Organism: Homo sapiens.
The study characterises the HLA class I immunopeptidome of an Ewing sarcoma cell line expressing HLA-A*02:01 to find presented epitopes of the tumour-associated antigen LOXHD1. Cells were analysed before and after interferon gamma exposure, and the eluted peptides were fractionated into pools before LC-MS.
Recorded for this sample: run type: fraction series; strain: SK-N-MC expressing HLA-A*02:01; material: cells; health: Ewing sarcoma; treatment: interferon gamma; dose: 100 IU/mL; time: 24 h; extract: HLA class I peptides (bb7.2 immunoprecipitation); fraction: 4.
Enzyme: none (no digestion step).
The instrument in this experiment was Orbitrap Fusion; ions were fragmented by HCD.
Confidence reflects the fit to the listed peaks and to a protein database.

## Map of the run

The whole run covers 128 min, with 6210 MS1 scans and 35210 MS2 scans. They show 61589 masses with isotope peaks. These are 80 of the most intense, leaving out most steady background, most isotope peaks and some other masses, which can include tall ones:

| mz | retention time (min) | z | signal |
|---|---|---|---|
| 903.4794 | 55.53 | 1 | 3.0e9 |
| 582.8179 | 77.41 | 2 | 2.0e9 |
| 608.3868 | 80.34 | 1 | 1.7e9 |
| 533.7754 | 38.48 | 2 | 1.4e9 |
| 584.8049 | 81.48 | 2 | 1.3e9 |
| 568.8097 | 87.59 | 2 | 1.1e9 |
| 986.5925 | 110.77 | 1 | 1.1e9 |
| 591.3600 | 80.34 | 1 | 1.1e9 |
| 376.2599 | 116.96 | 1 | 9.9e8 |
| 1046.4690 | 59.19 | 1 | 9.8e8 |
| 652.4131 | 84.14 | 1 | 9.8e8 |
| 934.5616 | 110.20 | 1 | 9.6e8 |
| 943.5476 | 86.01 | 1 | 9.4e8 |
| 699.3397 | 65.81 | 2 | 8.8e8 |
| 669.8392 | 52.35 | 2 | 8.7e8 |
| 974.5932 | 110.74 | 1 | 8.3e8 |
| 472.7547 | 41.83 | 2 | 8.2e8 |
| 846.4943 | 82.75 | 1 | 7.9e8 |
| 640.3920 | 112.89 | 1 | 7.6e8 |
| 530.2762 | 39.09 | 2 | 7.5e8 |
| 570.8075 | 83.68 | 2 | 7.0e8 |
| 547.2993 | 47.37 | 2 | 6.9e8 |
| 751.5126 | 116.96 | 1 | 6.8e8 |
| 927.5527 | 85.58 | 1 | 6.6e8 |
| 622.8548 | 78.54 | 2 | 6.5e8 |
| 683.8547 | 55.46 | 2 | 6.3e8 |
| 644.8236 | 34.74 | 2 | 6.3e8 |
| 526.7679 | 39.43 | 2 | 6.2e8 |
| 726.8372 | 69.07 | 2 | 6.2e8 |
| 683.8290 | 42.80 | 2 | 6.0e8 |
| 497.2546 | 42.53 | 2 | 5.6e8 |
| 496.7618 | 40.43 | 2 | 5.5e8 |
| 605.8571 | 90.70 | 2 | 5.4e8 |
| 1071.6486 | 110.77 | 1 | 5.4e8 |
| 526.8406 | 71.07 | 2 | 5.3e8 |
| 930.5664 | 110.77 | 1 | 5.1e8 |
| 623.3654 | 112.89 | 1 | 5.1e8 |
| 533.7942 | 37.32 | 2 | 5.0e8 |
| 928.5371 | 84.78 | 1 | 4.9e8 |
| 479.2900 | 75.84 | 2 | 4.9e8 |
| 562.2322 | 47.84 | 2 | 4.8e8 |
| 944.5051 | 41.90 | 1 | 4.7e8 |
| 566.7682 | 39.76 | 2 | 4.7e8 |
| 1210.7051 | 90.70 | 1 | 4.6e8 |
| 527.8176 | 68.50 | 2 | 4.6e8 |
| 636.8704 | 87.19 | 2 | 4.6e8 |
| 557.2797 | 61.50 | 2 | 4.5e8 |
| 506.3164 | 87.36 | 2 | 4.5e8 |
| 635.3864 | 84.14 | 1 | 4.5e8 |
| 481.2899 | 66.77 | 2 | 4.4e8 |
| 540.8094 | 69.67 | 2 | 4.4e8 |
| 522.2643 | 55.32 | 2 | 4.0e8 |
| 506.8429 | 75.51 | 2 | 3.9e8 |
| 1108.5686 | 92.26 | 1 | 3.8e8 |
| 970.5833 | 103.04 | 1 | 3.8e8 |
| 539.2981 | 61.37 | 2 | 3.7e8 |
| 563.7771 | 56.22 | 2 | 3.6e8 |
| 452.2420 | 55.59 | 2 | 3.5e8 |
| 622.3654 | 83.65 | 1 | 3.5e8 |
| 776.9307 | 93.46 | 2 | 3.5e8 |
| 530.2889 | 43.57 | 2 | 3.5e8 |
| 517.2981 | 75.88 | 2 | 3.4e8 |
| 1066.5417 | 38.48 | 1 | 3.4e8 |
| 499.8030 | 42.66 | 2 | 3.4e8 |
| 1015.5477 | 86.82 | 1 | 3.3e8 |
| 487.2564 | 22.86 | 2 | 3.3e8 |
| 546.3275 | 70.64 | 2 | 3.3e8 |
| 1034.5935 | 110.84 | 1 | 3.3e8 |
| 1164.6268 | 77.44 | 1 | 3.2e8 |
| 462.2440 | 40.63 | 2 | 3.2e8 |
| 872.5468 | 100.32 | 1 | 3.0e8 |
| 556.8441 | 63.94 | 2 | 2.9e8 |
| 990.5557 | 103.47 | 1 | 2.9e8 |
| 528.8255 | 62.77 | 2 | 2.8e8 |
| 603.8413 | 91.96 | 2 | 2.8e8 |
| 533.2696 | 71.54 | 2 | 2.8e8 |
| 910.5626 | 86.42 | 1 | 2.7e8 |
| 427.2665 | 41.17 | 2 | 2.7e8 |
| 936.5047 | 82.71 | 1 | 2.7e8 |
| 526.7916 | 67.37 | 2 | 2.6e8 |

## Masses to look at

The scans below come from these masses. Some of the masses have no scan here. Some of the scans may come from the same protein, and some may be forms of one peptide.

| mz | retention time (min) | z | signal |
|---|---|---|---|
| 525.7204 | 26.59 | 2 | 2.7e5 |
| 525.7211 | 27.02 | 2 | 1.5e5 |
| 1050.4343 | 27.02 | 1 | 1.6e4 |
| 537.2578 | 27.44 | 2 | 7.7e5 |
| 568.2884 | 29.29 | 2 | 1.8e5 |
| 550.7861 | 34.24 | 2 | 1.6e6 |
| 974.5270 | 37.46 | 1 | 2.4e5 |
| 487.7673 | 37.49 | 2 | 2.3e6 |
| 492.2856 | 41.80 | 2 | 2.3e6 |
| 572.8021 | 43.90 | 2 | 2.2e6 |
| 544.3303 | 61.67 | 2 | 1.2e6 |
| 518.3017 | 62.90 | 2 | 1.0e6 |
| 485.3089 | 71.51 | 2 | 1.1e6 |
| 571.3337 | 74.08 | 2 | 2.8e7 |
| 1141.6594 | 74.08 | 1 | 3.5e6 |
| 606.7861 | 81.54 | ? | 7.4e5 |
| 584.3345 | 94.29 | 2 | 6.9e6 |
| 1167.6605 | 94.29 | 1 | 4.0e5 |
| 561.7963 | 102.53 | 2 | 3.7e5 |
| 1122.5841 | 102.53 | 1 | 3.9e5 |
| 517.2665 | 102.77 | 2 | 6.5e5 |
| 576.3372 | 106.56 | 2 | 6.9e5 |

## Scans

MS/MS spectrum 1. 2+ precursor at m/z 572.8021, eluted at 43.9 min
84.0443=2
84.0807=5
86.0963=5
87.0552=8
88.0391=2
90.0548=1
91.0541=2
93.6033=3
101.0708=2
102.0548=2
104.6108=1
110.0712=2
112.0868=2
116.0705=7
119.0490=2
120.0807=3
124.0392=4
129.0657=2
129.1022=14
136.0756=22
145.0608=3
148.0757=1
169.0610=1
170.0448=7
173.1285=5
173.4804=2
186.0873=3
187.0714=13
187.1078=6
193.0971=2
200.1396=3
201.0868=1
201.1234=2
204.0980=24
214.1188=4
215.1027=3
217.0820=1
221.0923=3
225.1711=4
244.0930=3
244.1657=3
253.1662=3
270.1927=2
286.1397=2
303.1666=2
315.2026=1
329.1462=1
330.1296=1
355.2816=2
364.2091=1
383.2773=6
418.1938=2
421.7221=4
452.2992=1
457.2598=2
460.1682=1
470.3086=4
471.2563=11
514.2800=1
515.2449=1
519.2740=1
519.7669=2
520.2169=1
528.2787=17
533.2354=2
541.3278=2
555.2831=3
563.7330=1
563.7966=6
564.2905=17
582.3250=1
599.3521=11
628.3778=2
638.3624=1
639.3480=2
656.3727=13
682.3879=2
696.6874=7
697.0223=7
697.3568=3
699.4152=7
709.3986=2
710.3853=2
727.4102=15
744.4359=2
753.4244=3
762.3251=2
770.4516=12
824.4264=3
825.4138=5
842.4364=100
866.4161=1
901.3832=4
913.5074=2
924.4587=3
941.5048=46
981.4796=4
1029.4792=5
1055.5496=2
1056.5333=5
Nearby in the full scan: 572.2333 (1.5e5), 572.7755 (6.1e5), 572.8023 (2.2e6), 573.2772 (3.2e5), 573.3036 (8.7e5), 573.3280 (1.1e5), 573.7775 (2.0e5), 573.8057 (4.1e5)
First choice: RLLSEGADVNA [0.99]
Annotation:
| m/z | ion |
|---|---|
| 90.0548 | y1+ |
| 204.0980 | y2+ |
| 303.1666 | y3+ |
| 418.1938 | y4+ |
| 762.3251 | y8+ |
| 270.1927 | b2+ |
| 383.2773 | b3+ |
| 470.3086 | b4+ |
| 599.3521 | b5+ |
| 656.3727 | b6+ |
| 727.4102 | b7+ |
| 364.2091 | b7++ |
| 842.4364 | b8+ |
| 421.7221 | b8++ |
| 941.5048 | b9+ |
| 471.2563 | b9++ |
| 1055.5496 | b10+ |
| 528.2787 | b10++ |
| 186.0873 | y2-H2O+ |
| 187.0714 | y2-NH3+ |
| 286.1397 | y3-NH3+ |
| 253.1662 | b2-NH3+ |
| 452.2992 | b4-H2O+ |
| 582.3250 | b5-NH3+ |
| 638.3624 | b6-H2O+ |
| 639.3480 | b6-NH3+ |
| 709.3986 | b7-H2O+ |
| 710.3853 | b7-NH3+ |
| 824.4264 | b8-H2O+ |
| 825.4138 | b8-NH3+ |
| 519.2740 | b10-H2O++ |
| 519.7669 | b10-NH3++ |
| 355.2816 | a3+ |
| 628.3778 | a6+ |
| 699.4152 | a7+ |
| 913.5074 | a9+ |
| 563.7966 | prec-H2O++ |
| 564.2905 | prec-NH3++ |
| 101.0708 | GA-CO internal |
| 129.0657 | GA internal |
| 173.1285 | LS-CO internal |
| 187.1078 | DV-CO internal |
| 201.1234 | LS internal |
| 214.1188 | VN internal |
| 215.1027 | DV internal |
| 217.0820 | SE internal |
| 244.0930 | GAD internal |
| 329.1462 | DVN internal |
| 84.0443 | imm E-H2O |
| 86.0963 | imm L/I |
| 87.0552 | imm N |
| 88.0391 | imm D |
| 102.0548 | imm E |
| 112.0868 | imm R-NH3 |

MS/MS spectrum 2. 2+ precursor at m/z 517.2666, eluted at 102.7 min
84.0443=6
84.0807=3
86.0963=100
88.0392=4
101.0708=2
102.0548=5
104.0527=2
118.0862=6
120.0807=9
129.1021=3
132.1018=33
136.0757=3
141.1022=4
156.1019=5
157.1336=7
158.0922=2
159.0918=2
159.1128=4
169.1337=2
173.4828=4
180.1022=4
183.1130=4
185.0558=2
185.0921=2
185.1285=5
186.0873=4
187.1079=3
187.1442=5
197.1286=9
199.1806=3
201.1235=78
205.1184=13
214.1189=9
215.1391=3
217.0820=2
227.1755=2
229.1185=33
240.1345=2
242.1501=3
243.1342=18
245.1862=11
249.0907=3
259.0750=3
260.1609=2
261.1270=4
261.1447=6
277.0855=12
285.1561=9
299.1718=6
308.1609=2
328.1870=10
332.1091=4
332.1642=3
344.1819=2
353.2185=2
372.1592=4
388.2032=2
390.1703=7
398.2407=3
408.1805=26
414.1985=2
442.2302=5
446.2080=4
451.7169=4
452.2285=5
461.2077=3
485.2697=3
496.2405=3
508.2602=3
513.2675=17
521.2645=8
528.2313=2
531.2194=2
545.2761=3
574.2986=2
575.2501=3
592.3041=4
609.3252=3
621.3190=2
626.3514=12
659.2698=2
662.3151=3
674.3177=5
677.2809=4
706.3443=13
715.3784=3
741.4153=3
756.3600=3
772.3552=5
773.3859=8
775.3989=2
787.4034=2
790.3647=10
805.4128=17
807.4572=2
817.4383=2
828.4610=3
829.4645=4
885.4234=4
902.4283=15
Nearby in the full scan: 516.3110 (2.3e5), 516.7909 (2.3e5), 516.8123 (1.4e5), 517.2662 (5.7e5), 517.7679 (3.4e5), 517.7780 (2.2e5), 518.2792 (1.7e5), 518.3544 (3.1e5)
First choice: DIVNAIM(+15.99)EL [0.99]
Annotation:
| m/z | ion |
|---|---|
| 132.1018 | y1+ |
| 261.1447 | y2+ |
| 408.1805 | y3+ |
| 521.2645 | y4+ |
| 592.3041 | y5+ |
| 706.3443 | y6+ |
| 805.4128 | y7+ |
| 229.1185 | b2+ |
| 328.1870 | b3+ |
| 442.2302 | b4+ |
| 513.2675 | b5+ |
| 626.3514 | b6+ |
| 773.3859 | b7+ |
| 902.4283 | b8+ |
| 243.1342 | y2-H2O+ |
| 344.1819 | y3-CH4SO+ |
| 390.1703 | y3-H2O+ |
| 741.4153 | y7-CH4SO+ |
| 787.4034 | y7-H2O+ |
| 496.2405 | b5-NH3+ |
| 609.3252 | b6-NH3+ |
| 756.3600 | b7-NH3+ |
| 88.0392 | a1+ |
| 201.1235 | a2+ |
| 485.2697 | a5+ |
| 508.2602 | prec-H2O++ |
| 157.1336 | AI-CO internal |
| 158.0922 | NA-CO internal |
| 185.1285 | AI internal |
| 186.0873 | NA internal |
| 214.1189 | VN internal |
| 249.0907 | M(+15.99)E-CO internal |
| 259.0750 | M(+15.99)E-H2O internal |
| 261.1270 | IM(+15.99) internal |
| 277.0855 | M(+15.99)E internal |
| 285.1561 | VNA internal |
| 299.1718 | NAI internal |
| 332.1642 | AIM(+15.99) internal |
| 398.2407 | IVNA internal |
| 446.2080 | NAIM(+15.99) internal |
| 461.2077 | AIM(+15.99)E internal |
| 84.0443 | imm E-H2O |
| 86.0963 | imm L/I |
| 102.0548 | imm E |
| 104.0527 | imm M |

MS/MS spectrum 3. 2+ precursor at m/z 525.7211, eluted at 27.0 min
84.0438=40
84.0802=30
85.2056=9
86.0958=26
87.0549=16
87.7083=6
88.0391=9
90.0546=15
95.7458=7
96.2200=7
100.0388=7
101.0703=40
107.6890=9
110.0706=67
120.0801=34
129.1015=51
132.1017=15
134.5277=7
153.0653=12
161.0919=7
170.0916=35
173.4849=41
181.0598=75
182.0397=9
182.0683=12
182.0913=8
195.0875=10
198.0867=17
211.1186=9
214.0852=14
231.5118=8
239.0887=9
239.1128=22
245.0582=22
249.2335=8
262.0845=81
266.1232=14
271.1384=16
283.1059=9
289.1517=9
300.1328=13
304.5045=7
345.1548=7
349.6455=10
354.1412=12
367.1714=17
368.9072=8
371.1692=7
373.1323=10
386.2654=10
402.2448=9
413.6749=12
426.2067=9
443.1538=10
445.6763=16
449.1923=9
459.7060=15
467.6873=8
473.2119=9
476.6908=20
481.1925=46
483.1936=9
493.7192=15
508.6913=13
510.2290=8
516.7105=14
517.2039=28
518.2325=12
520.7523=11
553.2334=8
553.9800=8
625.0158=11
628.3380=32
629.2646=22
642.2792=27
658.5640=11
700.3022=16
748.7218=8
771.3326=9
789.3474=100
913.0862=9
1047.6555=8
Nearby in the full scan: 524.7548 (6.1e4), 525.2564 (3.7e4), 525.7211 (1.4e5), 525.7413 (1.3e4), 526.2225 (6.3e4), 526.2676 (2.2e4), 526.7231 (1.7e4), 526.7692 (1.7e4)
First choice: NM(+15.99)FDTHQAA [0.99]
Annotation:
| m/z | ion |
|---|---|
| 90.0546 | y1+ |
| 161.0919 | y2+ |
| 289.1517 | y3+ |
| 426.2067 | y4+ |
| 642.2792 | y6+ |
| 789.3474 | y7+ |
| 262.0845 | b2+ |
| 445.6763 | b7++ |
| 481.1925 | b8++ |
| 271.1384 | y3-H2O+ |
| 510.2290 | y5-NH3+ |
| 771.3326 | y7-H2O+ |
| 198.0867 | b2-CH4SO+ |
| 245.0582 | b2-NH3+ |
| 345.1548 | b3-CH4SO+ |
| 373.1323 | b6-NH3++ |
| 87.0549 | a1+ |
| 493.7192 | prec-CH4SO++ |
| 516.7105 | prec-H2O++ |
| 517.2039 | prec-NH3++ |
| 354.1412 | DTH internal |
| 367.1714 | THQ internal |
| 84.0438 | imm Q-NH3 |
| 88.0391 | imm D |
| 101.0703 | imm Q |
| 110.0706 | imm H |
| 120.0801 | imm F |

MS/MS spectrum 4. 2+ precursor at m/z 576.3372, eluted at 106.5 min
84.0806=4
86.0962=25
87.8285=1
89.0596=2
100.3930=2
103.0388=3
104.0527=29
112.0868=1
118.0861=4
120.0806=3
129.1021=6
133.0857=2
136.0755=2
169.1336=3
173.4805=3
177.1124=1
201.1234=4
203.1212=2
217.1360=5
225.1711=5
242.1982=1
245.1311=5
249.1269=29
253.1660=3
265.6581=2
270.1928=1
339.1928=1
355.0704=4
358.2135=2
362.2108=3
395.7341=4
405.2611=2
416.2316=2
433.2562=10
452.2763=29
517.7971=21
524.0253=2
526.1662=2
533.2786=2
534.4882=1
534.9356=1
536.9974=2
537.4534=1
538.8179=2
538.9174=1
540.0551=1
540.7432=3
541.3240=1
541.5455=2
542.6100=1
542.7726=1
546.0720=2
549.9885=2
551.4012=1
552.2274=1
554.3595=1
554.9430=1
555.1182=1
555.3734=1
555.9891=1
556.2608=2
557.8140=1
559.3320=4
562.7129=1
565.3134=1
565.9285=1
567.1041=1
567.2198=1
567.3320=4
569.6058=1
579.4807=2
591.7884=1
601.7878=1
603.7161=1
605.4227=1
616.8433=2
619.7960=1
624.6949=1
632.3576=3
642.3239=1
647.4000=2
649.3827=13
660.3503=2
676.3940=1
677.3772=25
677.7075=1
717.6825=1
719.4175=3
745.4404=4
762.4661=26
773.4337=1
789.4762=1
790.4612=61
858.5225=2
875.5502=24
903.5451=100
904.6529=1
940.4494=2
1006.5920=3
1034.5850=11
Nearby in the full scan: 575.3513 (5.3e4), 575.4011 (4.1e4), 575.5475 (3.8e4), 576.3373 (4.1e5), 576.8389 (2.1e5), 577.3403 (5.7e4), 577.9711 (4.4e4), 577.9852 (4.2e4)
First choice: RIYPFLLMV [0.99]
Annotation:
| m/z | ion |
|---|---|
| 118.0861 | y1+ |
| 249.1269 | y2+ |
| 362.2108 | y3+ |
| 719.4175 | y6+ |
| 270.1928 | b2+ |
| 433.2562 | b3+ |
| 265.6581 | b4++ |
| 677.3772 | b5+ |
| 339.1928 | b5++ |
| 790.4612 | b6+ |
| 395.7341 | b6++ |
| 903.5451 | b7+ |
| 452.2763 | b7++ |
| 1034.5850 | b8+ |
| 517.7971 | b8++ |
| 253.1660 | b2-NH3+ |
| 416.2316 | b3-NH3+ |
| 660.3503 | b5-NH3+ |
| 773.4337 | b6-NH3+ |
| 242.1982 | a2+ |
| 405.2611 | a3+ |
| 649.3827 | a5+ |
| 762.4661 | a6+ |
| 875.5502 | a7+ |
| 1006.5920 | a8+ |
| 567.3320 | prec-H2O++ |
| 217.1360 | LM-CO internal |
| 245.1311 | LM internal |
| 358.2135 | PFL internal |
| 86.0962 | imm L/I |
| 104.0527 | imm M |
| 112.0868 | imm R-NH3 |
| 120.0806 | imm F |
| 136.0755 | imm Y |

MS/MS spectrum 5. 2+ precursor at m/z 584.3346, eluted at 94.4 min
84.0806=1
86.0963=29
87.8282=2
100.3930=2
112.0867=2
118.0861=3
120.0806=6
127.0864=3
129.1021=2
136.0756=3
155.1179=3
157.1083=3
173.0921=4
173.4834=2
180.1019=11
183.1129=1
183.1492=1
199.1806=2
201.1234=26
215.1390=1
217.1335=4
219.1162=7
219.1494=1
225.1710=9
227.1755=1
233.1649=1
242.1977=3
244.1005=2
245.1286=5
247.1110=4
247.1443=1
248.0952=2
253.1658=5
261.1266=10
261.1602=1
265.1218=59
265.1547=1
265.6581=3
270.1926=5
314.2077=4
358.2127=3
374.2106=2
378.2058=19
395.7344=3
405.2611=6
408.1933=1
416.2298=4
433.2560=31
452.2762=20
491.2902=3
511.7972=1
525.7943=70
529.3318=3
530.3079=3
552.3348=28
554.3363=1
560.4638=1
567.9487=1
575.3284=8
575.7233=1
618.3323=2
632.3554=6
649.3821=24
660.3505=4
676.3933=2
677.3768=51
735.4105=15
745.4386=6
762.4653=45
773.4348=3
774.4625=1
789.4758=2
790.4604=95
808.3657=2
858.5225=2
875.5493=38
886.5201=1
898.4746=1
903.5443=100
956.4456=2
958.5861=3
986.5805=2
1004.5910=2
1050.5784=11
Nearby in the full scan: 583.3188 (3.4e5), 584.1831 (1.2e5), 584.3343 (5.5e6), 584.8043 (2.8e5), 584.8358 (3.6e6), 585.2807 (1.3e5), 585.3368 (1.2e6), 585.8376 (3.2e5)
Against scan 4, this peptide measures about 15.99 Da heavier. Recurring here: scan 4's b3+, b4++, b5+, b6+, b6++, b7+, b7++ and y1+. Shifted by that mass, divided by the ion's charge: scan 4's b8+ to 1050.5784, b8++ to 525.7943, y2+ to 265.1218, y3+ to 378.2058, y6+ to 735.4105.
First choice: RIYPFLLM(+15.99)V [0.99]
Annotation:
| m/z | ion |
|---|---|
| 118.0861 | y1+ |
| 265.1218 | y2+ |
| 378.2058 | y3+ |
| 491.2902 | y4+ |
| 735.4105 | y6+ |
| 898.4746 | y7+ |
| 270.1926 | b2+ |
| 433.2560 | b3+ |
| 530.3079 | b4+ |
| 265.6581 | b4++ |
| 677.3768 | b5+ |
| 790.4604 | b6+ |
| 395.7344 | b6++ |
| 903.5443 | b7+ |
| 452.2762 | b7++ |
| 1050.5784 | b8+ |
| 525.7943 | b8++ |
| 201.1234 | y2-CH4SO+ |
| 247.1110 | y2-H2O+ |
| 314.2077 | y3-CH4SO+ |
| 253.1658 | b2-NH3+ |
| 416.2298 | b3-NH3+ |
| 660.3505 | b5-NH3+ |
| 773.4348 | b6-NH3+ |
| 886.5201 | b7-NH3+ |
| 986.5805 | b8-CH4SO+ |
| 242.1977 | a2+ |
| 405.2611 | a3+ |
| 649.3821 | a5+ |
| 762.4653 | a6+ |
| 875.5493 | a7+ |
| 552.3348 | prec-CH4SO++ |
| 575.3284 | prec-H2O++ |
| 199.1806 | LL-CO internal |
| 217.1335 | PF-CO internal |
| 227.1755 | LL internal |
| 233.1649 | FL-CO internal |
| 245.1286 | PF internal |
| 261.1266 | LM(+15.99) internal |
| 261.1602 | FL internal |
| 358.2127 | PFL internal |
| 374.2106 | IYP internal |
| 408.1933 | YPF internal |
| 618.3323 | PFLLM(+15.99) internal |
| 86.0963 | imm L/I |
| 112.0867 | imm R-NH3 |
| 120.0806 | imm F |
| 136.0756 | imm Y |

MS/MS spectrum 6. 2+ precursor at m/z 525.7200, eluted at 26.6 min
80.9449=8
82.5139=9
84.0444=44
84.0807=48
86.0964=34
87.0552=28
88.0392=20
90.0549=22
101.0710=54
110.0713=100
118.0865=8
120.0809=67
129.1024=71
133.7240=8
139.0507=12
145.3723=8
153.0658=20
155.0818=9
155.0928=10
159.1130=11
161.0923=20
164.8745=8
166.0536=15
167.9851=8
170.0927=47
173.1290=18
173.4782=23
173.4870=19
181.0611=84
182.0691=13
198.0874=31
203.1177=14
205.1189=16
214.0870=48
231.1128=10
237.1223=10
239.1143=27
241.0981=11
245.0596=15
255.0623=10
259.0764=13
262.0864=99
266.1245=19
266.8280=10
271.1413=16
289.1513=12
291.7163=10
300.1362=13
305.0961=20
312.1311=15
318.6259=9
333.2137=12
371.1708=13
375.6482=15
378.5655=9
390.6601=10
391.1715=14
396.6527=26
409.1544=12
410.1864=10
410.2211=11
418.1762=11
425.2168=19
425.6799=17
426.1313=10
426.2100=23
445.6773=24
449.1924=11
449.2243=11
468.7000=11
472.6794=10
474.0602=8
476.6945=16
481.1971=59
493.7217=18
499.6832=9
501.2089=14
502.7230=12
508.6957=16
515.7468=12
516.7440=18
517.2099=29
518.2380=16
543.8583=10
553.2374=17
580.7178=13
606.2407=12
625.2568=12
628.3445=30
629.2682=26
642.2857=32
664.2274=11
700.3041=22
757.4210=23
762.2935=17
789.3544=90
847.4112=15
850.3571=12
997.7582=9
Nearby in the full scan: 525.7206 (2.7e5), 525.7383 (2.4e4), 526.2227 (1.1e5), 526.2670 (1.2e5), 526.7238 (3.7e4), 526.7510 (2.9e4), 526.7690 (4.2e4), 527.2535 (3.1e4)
Same precursor as scan 3 and at about the same time. Recurring here: scan 3's b7++, b8++, y1+, y2+, y3+, y4+, y6+ and y7+.
First choice: NM(+15.99)FDTHQAA [0.99]
Annotation:
| m/z | ion |
|---|---|
| 90.0549 | y1+ |
| 161.0923 | y2+ |
| 289.1513 | y3+ |
| 426.2100 | y4+ |
| 642.2857 | y6+ |
| 789.3544 | y7+ |
| 468.7000 | y8++ |
| 262.0864 | b2+ |
| 409.1544 | b3+ |
| 762.2935 | b6+ |
| 445.6773 | b7++ |
| 481.1971 | b8++ |
| 271.1413 | y3-H2O+ |
| 625.2568 | y6-NH3+ |
| 198.0874 | b2-CH4SO+ |
| 245.0596 | b2-NH3+ |
| 472.6794 | b8-NH3++ |
| 87.0552 | a1+ |
| 493.7217 | prec-CH4SO++ |
| 517.2099 | prec-NH3++ |
| 501.2089 | FDTH internal |
| 84.0444 | imm Q-NH3 |
| 88.0392 | imm D |
| 101.0710 | imm Q |
| 110.0713 | imm H |
| 120.0809 | imm F |

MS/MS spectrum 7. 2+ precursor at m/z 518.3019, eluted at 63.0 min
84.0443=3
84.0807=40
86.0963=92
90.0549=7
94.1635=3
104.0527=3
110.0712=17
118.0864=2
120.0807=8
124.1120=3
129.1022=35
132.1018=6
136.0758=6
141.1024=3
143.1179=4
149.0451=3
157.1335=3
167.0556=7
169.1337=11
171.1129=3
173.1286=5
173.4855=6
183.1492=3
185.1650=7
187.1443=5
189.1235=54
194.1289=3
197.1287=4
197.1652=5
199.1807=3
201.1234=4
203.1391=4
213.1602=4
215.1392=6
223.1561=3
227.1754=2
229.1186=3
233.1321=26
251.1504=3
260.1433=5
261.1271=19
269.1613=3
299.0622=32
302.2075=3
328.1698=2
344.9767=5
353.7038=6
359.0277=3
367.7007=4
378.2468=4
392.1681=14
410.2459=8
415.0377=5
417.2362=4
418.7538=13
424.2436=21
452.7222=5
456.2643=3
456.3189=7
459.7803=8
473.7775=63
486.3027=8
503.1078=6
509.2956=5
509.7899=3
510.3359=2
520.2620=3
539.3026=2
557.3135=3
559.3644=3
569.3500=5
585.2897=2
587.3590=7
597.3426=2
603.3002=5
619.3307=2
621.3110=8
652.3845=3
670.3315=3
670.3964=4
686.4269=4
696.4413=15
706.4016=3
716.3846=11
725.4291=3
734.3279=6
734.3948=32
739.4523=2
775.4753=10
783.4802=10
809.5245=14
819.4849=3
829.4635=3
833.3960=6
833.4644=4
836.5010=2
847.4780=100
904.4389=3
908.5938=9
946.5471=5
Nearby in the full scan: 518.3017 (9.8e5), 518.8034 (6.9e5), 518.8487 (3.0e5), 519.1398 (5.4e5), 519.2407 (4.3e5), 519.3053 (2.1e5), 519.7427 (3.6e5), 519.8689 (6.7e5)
First choice: M(+15.99)IMKTLIVA [0.99]
Annotation:
| m/z | ion |
|---|---|
| 90.0549 | y1+ |
| 189.1235 | y2+ |
| 302.2075 | y3+ |
| 775.4753 | y7+ |
| 261.1271 | b2+ |
| 392.1681 | b3+ |
| 520.2620 | b4+ |
| 621.3110 | b5+ |
| 734.3948 | b6+ |
| 367.7007 | b6++ |
| 847.4780 | b7+ |
| 424.2436 | b7++ |
| 946.5471 | b8+ |
| 473.7775 | b8++ |
| 171.1129 | y2-H2O+ |
| 197.1287 | b2-CH4SO+ |
| 328.1698 | b3-CH4SO+ |
| 456.2643 | b4-CH4SO+ |
| 557.3135 | b5-CH4SO+ |
| 603.3002 | b5-H2O+ |
| 670.3964 | b6-CH4SO+ |
| 716.3846 | b6-H2O+ |
| 783.4802 | b7-CH4SO+ |
| 829.4635 | b7-H2O+ |
| 233.1321 | a2+ |
| 706.4016 | a6+ |
| 819.4849 | a7+ |
| 486.3027 | prec-CH4SO++ |
| 509.2956 | prec-H2O++ |
| 509.7899 | prec-NH3++ |
| 185.1650 | IV-CO internal |
| 187.1443 | TL-CO internal |
| 199.1807 | LI-CO internal |
| 213.1602 | IV internal |
| 215.1392 | TL internal |
| 227.1754 | LI internal |
| 260.1433 | MK internal |
| 456.3189 | KTLI internal |
| 84.0807 | imm K-NH3 |
| 86.0963 | imm L/I |
| 104.0527 | imm M |

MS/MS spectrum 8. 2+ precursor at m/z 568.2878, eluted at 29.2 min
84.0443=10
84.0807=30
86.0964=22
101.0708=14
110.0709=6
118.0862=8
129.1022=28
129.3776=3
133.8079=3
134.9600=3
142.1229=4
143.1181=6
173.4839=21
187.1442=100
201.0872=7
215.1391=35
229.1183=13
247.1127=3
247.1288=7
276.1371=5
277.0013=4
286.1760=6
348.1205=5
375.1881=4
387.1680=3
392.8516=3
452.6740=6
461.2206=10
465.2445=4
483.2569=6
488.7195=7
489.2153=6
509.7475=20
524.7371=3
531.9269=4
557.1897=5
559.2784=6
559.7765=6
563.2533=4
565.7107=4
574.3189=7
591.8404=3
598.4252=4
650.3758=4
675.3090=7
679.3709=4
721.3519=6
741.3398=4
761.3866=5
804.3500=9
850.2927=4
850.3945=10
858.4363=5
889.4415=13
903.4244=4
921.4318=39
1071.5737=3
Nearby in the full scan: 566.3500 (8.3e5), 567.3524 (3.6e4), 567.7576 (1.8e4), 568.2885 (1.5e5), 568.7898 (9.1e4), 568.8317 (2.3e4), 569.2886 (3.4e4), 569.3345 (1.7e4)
First choice: TLAEM(+15.99)KAQEV [0.99]
Annotation:
| m/z | ion |
|---|---|
| 118.0862 | y1+ |
| 247.1288 | y2+ |
| 375.1881 | y3+ |
| 574.3189 | y5+ |
| 721.3519 | y6+ |
| 850.3945 | y7+ |
| 921.4318 | y8+ |
| 461.2206 | y8++ |
| 215.1391 | b2+ |
| 286.1760 | b3+ |
| 761.3866 | b7+ |
| 889.4415 | b8+ |
| 509.7475 | b9++ |
| 229.1183 | y2-H2O+ |
| 903.4244 | y8-H2O+ |
| 187.1442 | a2+ |
| 559.2784 | prec-H2O++ |
| 559.7765 | prec-NH3++ |
| 201.0872 | AE internal |
| 276.1371 | M(+15.99)K internal |
| 348.1205 | AEM(+15.99) internal |
| 84.0443 | imm E-H2O |
| 84.0807 | imm K-NH3 |
| 86.0964 | imm L/I |
| 101.0708 | imm Q |

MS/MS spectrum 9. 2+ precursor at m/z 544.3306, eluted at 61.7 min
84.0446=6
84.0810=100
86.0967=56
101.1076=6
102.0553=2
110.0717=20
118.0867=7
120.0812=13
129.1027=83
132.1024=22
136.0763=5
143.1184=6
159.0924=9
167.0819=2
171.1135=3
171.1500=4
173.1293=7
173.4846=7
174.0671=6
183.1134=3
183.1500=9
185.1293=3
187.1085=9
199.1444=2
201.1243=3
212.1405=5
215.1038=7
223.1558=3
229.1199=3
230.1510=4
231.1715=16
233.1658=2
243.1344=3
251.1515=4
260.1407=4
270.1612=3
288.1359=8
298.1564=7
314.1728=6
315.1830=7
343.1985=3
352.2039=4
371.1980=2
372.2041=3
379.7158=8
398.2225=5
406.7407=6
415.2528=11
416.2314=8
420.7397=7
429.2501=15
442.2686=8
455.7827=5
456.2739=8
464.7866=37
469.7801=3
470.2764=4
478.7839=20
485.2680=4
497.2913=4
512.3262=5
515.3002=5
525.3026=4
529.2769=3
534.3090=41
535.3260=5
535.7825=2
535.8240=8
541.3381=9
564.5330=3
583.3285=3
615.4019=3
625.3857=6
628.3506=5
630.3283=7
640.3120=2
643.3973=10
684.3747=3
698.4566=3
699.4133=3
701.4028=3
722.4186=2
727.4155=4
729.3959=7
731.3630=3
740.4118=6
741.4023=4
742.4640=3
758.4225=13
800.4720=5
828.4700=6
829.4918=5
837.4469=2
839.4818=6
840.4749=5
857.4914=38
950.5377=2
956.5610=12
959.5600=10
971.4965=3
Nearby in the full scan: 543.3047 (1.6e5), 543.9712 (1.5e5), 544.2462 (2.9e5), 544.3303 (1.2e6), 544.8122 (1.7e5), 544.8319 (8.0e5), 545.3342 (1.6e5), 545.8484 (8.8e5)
First choice: KTWKVDVVL [0.99]
Annotation:
| m/z | ion |
|---|---|
| 132.1024 | y1+ |
| 231.1715 | y2+ |
| 959.5600 | y8+ |
| 230.1510 | b2+ |
| 416.2314 | b3+ |
| 643.3973 | b5+ |
| 758.4225 | b6+ |
| 379.7158 | b6++ |
| 857.4914 | b7+ |
| 429.2501 | b7++ |
| 956.5610 | b8+ |
| 478.7839 | b8++ |
| 212.1405 | b2-H2O+ |
| 398.2225 | b3-H2O+ |
| 625.3857 | b5-H2O+ |
| 740.4118 | b6-H2O+ |
| 741.4023 | b6-NH3+ |
| 371.1980 | b6-NH3++ |
| 839.4818 | b7-H2O+ |
| 420.7397 | b7-NH3++ |
| 469.7801 | b8-H2O++ |
| 101.1076 | a1+ |
| 615.4019 | a5+ |
| 829.4918 | a7+ |
| 535.3260 | prec-H2O++ |
| 535.8240 | prec-NH3++ |
| 314.1728 | VDV internal |
| 343.1985 | KVD internal |
| 442.2686 | KVDV internal |
| 515.3002 | TWKV internal |
| 529.2769 | WKVD internal |
| 84.0810 | imm K-NH3 |
| 86.0967 | imm L/I |
| 159.0924 | imm W |

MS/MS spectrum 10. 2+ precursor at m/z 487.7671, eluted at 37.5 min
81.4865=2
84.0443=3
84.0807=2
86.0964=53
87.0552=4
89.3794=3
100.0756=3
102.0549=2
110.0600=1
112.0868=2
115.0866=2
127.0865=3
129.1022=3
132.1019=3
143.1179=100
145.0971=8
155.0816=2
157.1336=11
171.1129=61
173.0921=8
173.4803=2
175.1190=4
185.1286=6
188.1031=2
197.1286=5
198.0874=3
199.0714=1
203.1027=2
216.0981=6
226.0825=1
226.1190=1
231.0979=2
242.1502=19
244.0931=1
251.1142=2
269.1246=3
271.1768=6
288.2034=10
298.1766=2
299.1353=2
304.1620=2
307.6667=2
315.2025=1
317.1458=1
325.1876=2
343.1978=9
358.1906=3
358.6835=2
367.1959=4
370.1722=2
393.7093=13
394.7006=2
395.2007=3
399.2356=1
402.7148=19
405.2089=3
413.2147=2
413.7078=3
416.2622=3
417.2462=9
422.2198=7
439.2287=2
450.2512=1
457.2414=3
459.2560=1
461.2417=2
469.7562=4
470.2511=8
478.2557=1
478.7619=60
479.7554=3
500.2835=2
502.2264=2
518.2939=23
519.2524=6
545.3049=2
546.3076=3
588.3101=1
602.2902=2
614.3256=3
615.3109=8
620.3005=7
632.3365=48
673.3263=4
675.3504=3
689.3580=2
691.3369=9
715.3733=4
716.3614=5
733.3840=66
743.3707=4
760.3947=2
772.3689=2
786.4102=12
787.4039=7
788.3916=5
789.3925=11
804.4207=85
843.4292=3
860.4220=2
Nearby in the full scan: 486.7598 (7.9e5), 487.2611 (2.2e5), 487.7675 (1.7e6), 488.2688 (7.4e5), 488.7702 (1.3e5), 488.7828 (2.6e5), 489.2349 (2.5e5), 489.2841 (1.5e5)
First choice: GLATNTERL [0.99]
Annotation:
| m/z | ion |
|---|---|
| 132.1019 | y1+ |
| 288.2034 | y2+ |
| 417.2462 | y3+ |
| 518.2939 | y4+ |
| 632.3365 | y5+ |
| 733.3840 | y6+ |
| 367.1959 | y6++ |
| 804.4207 | y7+ |
| 402.7148 | y7++ |
| 459.2560 | y8++ |
| 171.1129 | b2+ |
| 242.1502 | b3+ |
| 343.1978 | b4+ |
| 457.2414 | b5+ |
| 843.4292 | b8+ |
| 422.2198 | b8++ |
| 271.1768 | y2-NH3+ |
| 399.2356 | y3-H2O+ |
| 500.2835 | y4-H2O+ |
| 614.3256 | y5-H2O+ |
| 615.3109 | y5-NH3+ |
| 307.6667 | y5-H2O++ |
| 715.3733 | y6-H2O+ |
| 716.3614 | y6-NH3+ |
| 358.1906 | y6-H2O++ |
| 358.6835 | y6-NH3++ |
| 786.4102 | y7-H2O+ |
| 393.7093 | y7-H2O++ |
| 450.2512 | y8-H2O++ |
| 325.1876 | b4-H2O+ |
| 439.2287 | b5-H2O+ |
| 413.2147 | b8-H2O++ |
| 413.7078 | b8-NH3++ |
| 143.1179 | a2+ |
| 315.2025 | a4+ |
| 478.7619 | prec-H2O++ |
| 145.0971 | AT-CO internal |
| 155.0816 | AT-H2O internal |
| 157.1336 | LA-CO internal |
| 173.0921 | AT internal |
| 185.1286 | LA internal |
| 188.1031 | TN-CO internal |
| 198.0874 | TN-H2O internal |
| 203.1027 | TE-CO internal |
| 216.0981 | TN internal |
| 231.0979 | TE internal |
| 299.1353 | TNT-H2O internal |
| 317.1458 | TNT internal |
| 84.0443 | imm E-H2O |
| 86.0964 | imm L/I |
| 87.0552 | imm N |
| 102.0549 | imm E |
| 112.0868 | imm R-NH3 |

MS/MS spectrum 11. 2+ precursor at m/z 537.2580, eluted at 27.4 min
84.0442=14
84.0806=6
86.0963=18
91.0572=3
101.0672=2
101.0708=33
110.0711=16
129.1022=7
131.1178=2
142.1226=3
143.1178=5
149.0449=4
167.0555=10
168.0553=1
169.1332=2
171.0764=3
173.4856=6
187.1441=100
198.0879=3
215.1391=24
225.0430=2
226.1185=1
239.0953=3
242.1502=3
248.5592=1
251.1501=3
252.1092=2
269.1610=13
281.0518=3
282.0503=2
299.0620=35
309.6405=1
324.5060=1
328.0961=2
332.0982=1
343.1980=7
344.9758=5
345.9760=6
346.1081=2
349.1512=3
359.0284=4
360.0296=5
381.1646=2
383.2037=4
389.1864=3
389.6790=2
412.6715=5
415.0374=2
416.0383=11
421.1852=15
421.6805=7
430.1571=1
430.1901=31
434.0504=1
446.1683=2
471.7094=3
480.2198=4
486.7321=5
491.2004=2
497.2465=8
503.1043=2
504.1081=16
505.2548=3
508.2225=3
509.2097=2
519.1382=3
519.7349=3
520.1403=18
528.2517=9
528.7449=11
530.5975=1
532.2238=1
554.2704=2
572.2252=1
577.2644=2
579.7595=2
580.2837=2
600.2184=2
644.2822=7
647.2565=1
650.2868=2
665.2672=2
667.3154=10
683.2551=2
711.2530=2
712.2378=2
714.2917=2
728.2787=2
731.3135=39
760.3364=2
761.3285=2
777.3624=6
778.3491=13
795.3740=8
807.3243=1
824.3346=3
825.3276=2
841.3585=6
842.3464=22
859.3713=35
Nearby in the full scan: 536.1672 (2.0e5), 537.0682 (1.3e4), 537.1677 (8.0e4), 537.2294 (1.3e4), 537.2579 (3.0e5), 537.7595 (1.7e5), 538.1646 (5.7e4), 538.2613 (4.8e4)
First choice: TLQSM(+15.99)NNHL [0.99]
Annotation:
| m/z | ion |
|---|---|
| 269.1610 | y2+ |
| 383.2037 | y3+ |
| 497.2465 | y4+ |
| 644.2822 | y5+ |
| 731.3135 | y6+ |
| 859.3713 | y7+ |
| 430.1901 | y7++ |
| 486.7321 | y8++ |
| 215.1391 | b2+ |
| 343.1980 | b3+ |
| 577.2644 | b5+ |
| 471.7094 | b8++ |
| 251.1501 | y2-H2O+ |
| 480.2198 | y4-NH3+ |
| 580.2837 | y5-CH4SO+ |
| 667.3154 | y6-CH4SO+ |
| 714.2917 | y6-NH3+ |
| 795.3740 | y7-CH4SO+ |
| 841.3585 | y7-H2O+ |
| 842.3464 | y7-NH3+ |
| 421.1852 | y7-H2O++ |
| 421.6805 | y7-NH3++ |
| 187.1441 | a2+ |
| 505.2548 | prec-CH4SO++ |
| 528.2517 | prec-H2O++ |
| 528.7449 | prec-NH3++ |
| 242.1502 | LQ internal |
| 252.1092 | NH internal |
| 84.0442 | imm Q-NH3 |
| 86.0963 | imm L/I |
| 101.0708 | imm Q |
| 110.0711 | imm H |

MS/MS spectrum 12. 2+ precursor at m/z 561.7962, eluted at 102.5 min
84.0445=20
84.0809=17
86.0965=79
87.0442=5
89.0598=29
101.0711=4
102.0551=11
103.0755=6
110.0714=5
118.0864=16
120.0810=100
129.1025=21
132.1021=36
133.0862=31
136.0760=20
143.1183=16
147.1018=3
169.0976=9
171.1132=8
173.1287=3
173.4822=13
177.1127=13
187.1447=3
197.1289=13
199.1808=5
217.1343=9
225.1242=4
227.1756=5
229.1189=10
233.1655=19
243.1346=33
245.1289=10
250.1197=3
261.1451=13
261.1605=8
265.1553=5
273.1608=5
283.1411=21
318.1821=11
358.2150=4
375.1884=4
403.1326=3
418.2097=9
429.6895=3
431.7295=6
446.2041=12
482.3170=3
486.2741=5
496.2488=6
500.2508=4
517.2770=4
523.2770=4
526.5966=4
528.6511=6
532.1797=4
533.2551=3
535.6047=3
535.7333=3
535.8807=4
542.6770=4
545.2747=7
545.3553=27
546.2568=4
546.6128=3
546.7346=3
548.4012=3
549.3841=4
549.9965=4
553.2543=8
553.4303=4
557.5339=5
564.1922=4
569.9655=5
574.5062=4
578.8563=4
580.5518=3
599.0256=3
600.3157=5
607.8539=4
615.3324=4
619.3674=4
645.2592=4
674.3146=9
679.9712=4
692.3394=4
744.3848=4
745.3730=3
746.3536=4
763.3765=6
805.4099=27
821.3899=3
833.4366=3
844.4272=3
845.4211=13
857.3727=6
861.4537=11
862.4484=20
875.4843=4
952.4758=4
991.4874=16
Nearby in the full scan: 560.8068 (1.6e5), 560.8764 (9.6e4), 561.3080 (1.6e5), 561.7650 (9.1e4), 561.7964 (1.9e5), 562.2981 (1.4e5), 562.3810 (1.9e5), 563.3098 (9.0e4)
First choice: GLFPANYVEL [0.99]
Annotation:
| m/z | ion |
|---|---|
| 132.1021 | y1+ |
| 261.1451 | y2+ |
| 523.2770 | y4+ |
| 805.4099 | y7+ |
| 952.4758 | y8+ |
| 171.1132 | b2+ |
| 318.1821 | b3+ |
| 486.2741 | b5+ |
| 600.3157 | b6+ |
| 763.3765 | b7+ |
| 862.4484 | b8+ |
| 991.4874 | b9+ |
| 243.1346 | y2-H2O+ |
| 745.3730 | b7-H2O+ |
| 746.3536 | b7-NH3+ |
| 845.4211 | b8-NH3+ |
| 143.1183 | a2+ |
| 169.0976 | PA internal |
| 217.1343 | FP-CO internal |
| 229.1189 | VE internal |
| 233.1655 | LF-CO internal |
| 245.1289 | FP internal |
| 261.1605 | LF internal |
| 283.1411 | PAN internal |
| 358.2150 | LFP internal |
| 446.2041 | PANY internal |
| 545.2747 | PANYV internal |
| 674.3146 | PANYVE internal |
| 84.0445 | imm E-H2O |
| 86.0965 | imm L/I |
| 102.0551 | imm E |
| 120.0810 | imm F |
| 136.0760 | imm Y |

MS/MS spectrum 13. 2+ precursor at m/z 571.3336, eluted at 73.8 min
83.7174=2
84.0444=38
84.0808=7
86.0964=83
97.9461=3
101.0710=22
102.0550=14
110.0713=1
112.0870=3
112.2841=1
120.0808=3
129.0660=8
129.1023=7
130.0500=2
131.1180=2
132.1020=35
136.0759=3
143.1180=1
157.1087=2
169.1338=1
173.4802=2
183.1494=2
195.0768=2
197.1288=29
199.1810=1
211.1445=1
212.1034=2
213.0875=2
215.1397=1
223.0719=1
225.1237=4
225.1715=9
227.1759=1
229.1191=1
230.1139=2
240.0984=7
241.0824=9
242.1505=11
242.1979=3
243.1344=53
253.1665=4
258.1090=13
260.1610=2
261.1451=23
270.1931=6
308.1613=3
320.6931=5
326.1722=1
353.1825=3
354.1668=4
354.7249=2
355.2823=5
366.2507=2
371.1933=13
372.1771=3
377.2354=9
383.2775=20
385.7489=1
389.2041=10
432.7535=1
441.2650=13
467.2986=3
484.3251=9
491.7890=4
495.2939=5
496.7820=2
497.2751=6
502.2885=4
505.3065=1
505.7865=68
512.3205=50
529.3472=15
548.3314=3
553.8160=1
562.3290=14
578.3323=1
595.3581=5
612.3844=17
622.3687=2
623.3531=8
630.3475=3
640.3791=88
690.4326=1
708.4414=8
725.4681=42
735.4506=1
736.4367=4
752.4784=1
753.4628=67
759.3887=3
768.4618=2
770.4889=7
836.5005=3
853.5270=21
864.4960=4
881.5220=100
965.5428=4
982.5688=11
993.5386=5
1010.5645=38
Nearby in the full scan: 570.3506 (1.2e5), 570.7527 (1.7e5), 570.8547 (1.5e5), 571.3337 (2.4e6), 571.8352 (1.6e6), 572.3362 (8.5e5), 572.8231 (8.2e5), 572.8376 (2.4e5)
First choice: RLLEQLQEI [0.99]
Annotation:
| m/z | ion |
|---|---|
| 132.1020 | y1+ |
| 261.1451 | y2+ |
| 389.2041 | y3+ |
| 502.2885 | y4+ |
| 630.3475 | y5+ |
| 759.3887 | y6+ |
| 270.1931 | b2+ |
| 383.2775 | b3+ |
| 512.3205 | b4+ |
| 640.3791 | b5+ |
| 320.6931 | b5++ |
| 753.4628 | b6+ |
| 377.2354 | b6++ |
| 881.5220 | b7+ |
| 441.2650 | b7++ |
| 1010.5645 | b8+ |
| 505.7865 | b8++ |
| 243.1344 | y2-H2O+ |
| 371.1933 | y3-H2O+ |
| 372.1771 | y3-NH3+ |
| 253.1665 | b2-NH3+ |
| 366.2507 | b3-NH3+ |
| 495.2939 | b4-NH3+ |
| 622.3687 | b5-H2O+ |
| 623.3531 | b5-NH3+ |
| 735.4506 | b6-H2O+ |
| 736.4367 | b6-NH3+ |
| 864.4960 | b7-NH3+ |
| 432.7535 | b7-NH3++ |
| 993.5386 | b8-NH3+ |
| 496.7820 | b8-H2O++ |
| 497.2751 | b8-NH3++ |
| 242.1979 | a2+ |
| 355.2823 | a3+ |
| 484.3251 | a4+ |
| 612.3844 | a5+ |
| 725.4681 | a6+ |
| 853.5270 | a7+ |
| 982.5688 | a8+ |
| 562.3290 | prec-H2O++ |
| 199.1810 | LL-CO internal |
| 227.1759 | LL internal |
| 230.1139 | EQ-CO internal |
| 240.0984 | EQ-H2O internal |
| 242.1505 | QL internal |
| 258.1090 | EQ internal |
| 84.0444 | imm E-H2O |
| 86.0964 | imm L/I |
| 101.0710 | imm Q |
| 102.0550 | imm E |
| 112.0870 | imm R-NH3 |

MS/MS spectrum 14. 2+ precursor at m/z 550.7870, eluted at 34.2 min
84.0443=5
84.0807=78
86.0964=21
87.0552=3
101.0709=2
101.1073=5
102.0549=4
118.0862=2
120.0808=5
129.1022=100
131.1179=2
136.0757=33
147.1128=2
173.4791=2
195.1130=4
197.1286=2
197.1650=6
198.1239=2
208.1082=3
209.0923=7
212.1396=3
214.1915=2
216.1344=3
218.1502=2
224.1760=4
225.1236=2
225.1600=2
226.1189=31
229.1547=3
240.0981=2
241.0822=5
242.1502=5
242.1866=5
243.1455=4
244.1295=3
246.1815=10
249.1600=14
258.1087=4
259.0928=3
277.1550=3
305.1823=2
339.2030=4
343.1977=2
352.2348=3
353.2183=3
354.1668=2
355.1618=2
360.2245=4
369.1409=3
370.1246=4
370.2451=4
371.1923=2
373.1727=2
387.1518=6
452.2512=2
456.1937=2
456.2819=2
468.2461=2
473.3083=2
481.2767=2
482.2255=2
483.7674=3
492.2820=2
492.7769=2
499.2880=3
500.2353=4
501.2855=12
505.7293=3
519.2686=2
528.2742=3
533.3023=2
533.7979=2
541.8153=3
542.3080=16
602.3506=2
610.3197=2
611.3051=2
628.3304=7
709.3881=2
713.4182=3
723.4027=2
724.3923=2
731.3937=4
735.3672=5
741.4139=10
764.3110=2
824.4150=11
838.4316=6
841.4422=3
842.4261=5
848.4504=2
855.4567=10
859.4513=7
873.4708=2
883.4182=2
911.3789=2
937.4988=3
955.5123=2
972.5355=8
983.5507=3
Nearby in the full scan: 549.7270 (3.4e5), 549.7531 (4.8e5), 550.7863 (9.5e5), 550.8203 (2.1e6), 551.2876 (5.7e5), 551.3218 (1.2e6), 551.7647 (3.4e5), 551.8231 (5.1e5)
First choice: YLDKEFSKA [0.95]
Annotation:
| m/z | ion |
|---|---|
| 218.1502 | y2+ |
| 305.1823 | y3+ |
| 452.2512 | y4+ |
| 709.3881 | y6+ |
| 824.4150 | y7+ |
| 937.4988 | y8+ |
| 277.1550 | b2+ |
| 883.4182 | b7+ |
| 249.1600 | a2+ |
| 84.0443 | imm E-H2O |
| 84.0807 | imm K-NH3 |
| 86.0964 | imm L/I |
| 101.1073 | imm K |
| 102.0549 | imm E |
| 120.0808 | imm F |
| 136.0757 | imm Y |
Probable second peptide in the scan: KLQEELNKV, charge 2, m/z 550.82; its peaks: y1+ 118.0862, b2+ 242.1866, y2+ 246.1815, y3+ 360.2245, b3+ 370.2451, y4+ 473.3083, b4+ 499.2880, y5+ 602.3506, b5+ 628.3304, y6+ 731.3937, b6+ 741.4139, b7+ 855.4567, y7+ 859.4513, y8+ 972.5355, b8+ 983.5507

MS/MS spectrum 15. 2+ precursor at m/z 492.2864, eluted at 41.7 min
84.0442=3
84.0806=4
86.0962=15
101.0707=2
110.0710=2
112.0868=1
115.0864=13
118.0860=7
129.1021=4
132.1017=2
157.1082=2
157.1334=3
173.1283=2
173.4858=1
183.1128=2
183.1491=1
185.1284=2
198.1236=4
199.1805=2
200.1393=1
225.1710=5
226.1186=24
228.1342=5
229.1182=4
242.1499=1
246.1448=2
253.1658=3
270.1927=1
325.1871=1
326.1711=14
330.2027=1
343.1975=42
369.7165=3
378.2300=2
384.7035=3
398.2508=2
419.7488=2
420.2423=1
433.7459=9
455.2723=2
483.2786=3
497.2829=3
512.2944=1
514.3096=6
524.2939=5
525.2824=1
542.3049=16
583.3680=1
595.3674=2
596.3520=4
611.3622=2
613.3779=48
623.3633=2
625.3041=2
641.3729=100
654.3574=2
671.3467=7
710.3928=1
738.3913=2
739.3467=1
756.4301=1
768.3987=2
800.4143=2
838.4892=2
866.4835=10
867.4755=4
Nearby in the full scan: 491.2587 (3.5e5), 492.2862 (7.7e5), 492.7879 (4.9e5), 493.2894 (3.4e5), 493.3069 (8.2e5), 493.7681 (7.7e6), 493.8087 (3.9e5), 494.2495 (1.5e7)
First choice: RLQGSVPQV [0.99]
Annotation:
| m/z | ion |
|---|---|
| 118.0860 | y1+ |
| 246.1448 | y2+ |
| 343.1975 | y3+ |
| 270.1927 | b2+ |
| 398.2508 | b3+ |
| 455.2723 | b4+ |
| 542.3049 | b5+ |
| 641.3729 | b6+ |
| 369.7165 | b7++ |
| 866.4835 | b8+ |
| 433.7459 | b8++ |
| 228.1342 | y2-H2O+ |
| 229.1182 | y2-NH3+ |
| 325.1871 | y3-H2O+ |
| 326.1711 | y3-NH3+ |
| 253.1658 | b2-NH3+ |
| 524.2939 | b5-H2O+ |
| 525.2824 | b5-NH3+ |
| 623.3633 | b6-H2O+ |
| 514.3096 | a5+ |
| 613.3779 | a6+ |
| 838.4892 | a8+ |
| 483.2786 | prec-H2O++ |
| 198.1236 | PQ-CO internal |
| 226.1186 | PQ internal |
| 242.1499 | LQ internal |
| 84.0442 | imm Q-NH3 |
| 86.0962 | imm L/I |
| 101.0707 | imm Q |
| 112.0868 | imm R-NH3 |

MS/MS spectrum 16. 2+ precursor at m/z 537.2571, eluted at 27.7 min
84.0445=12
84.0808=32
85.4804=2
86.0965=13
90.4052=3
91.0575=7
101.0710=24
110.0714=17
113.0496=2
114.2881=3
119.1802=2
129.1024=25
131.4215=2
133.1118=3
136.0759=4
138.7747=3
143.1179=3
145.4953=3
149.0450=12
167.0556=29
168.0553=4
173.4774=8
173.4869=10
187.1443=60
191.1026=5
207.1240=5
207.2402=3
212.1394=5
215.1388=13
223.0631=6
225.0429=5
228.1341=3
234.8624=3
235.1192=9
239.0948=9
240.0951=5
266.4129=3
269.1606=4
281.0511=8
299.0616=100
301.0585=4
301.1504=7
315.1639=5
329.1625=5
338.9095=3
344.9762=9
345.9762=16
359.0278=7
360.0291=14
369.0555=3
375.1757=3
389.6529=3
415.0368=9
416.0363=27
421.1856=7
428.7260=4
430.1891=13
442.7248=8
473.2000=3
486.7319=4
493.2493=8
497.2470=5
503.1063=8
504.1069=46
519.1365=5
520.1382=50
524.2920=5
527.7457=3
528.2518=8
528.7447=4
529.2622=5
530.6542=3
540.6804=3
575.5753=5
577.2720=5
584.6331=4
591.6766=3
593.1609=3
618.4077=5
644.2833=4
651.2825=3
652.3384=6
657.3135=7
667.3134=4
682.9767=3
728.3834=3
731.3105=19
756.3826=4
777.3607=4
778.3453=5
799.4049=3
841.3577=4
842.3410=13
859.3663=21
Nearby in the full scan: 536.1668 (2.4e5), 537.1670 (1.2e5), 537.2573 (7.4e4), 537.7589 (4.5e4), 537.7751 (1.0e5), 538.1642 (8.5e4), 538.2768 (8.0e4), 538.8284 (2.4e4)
Same precursor as scan 11 and at about the same time. Recurring here: that scan's b2+, y2+, y4+, y5+, y6+, y7+, y7++ and y8++.
First choice: TLQSM(+15.99)NNHL [0.99]
Annotation:
| m/z | ion |
|---|---|
| 269.1606 | y2+ |
| 497.2470 | y4+ |
| 644.2833 | y5+ |
| 731.3105 | y6+ |
| 859.3663 | y7+ |
| 430.1891 | y7++ |
| 486.7319 | y8++ |
| 215.1388 | b2+ |
| 667.3134 | y6-CH4SO+ |
| 841.3577 | y7-H2O+ |
| 842.3410 | y7-NH3+ |
| 421.1856 | y7-H2O++ |
| 187.1443 | a2+ |
| 528.2518 | prec-H2O++ |
| 528.7447 | prec-NH3++ |
| 84.0445 | imm Q-NH3 |
| 86.0965 | imm L/I |
| 101.0710 | imm Q |
| 110.0714 | imm H |

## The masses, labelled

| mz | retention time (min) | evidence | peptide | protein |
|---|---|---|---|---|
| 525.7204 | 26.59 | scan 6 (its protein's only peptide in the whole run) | NM(+15.99)FDTHQAA | EXOSC10 (rests on one peptide) |
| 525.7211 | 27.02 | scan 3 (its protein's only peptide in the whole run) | NM(+15.99)FDTHQAA | EXOSC10 (rests on one peptide) |
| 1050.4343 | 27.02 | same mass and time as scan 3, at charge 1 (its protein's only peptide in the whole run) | NM(+15.99)FDTHQAA | EXOSC10 (rests on one peptide) |
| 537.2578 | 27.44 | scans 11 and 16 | TLQSM(+15.99)NNHL | HAUS2 |
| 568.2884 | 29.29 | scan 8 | TLAEM(+15.99)KAQEV | FTSJ3 |
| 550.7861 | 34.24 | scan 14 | YLDKEFSKA | GRIPAP1 |
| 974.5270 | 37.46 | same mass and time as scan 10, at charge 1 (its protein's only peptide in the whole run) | GLATNTERL | SLX4IP (rests on one peptide) |
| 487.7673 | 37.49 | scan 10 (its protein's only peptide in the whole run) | GLATNTERL | SLX4IP (rests on one peptide) |
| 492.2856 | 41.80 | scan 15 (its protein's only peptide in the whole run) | RLQGSVPQV | ZNF197 (rests on one peptide) |
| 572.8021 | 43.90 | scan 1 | RLLSEGADVNA | CLPB |
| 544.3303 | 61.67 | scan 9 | KTWKVDVVL | FTSJ3 |
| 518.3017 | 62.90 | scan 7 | M(+15.99)IMKTLIVA | MARCHF6 |
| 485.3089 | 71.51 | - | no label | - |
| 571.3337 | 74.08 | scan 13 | RLLEQLQEI | GRIPAP1 |
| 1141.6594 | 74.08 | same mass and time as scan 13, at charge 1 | RLLEQLQEI | GRIPAP1 |
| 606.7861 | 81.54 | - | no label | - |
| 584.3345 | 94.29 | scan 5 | RIYPFLLM(+15.99)V | MARCHF6 |
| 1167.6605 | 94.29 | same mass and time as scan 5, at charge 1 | RIYPFLLM(+15.99)V | MARCHF6 |
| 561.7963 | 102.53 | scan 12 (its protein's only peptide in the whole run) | GLFPANYVEL | CTTN (rests on one peptide) |
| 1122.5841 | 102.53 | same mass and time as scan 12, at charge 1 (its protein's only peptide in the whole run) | GLFPANYVEL | CTTN (rests on one peptide) |
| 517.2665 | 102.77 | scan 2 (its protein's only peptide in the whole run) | DIVNAIM(+15.99)EL | NACA (or a close relative) (rests on one peptide) |
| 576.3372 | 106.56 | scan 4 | RIYPFLLMV | MARCHF6 |

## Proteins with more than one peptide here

- Scans 4, 5 and 7: 2 peptides of E3 ubiquitin-protein ligase MARCHF6 (MARCHF6, O60337). These scans cover residues 716-724 and 848-856 of its 910 residues.
- Scans 8 and 9: 2 peptides of pre-rRNA 2'-O-ribose RNA methyltransferase FTSJ3 (FTSJ3, Q8IY81). These scans cover residues 107-115 and 371-380 of its 847 residues.
- Scans 13 and 14: 2 peptides of GRIP1-associated protein 1 (GRIPAP1, Q4V328). These scans cover residues 47-55 and 400-408 of its 841 residues.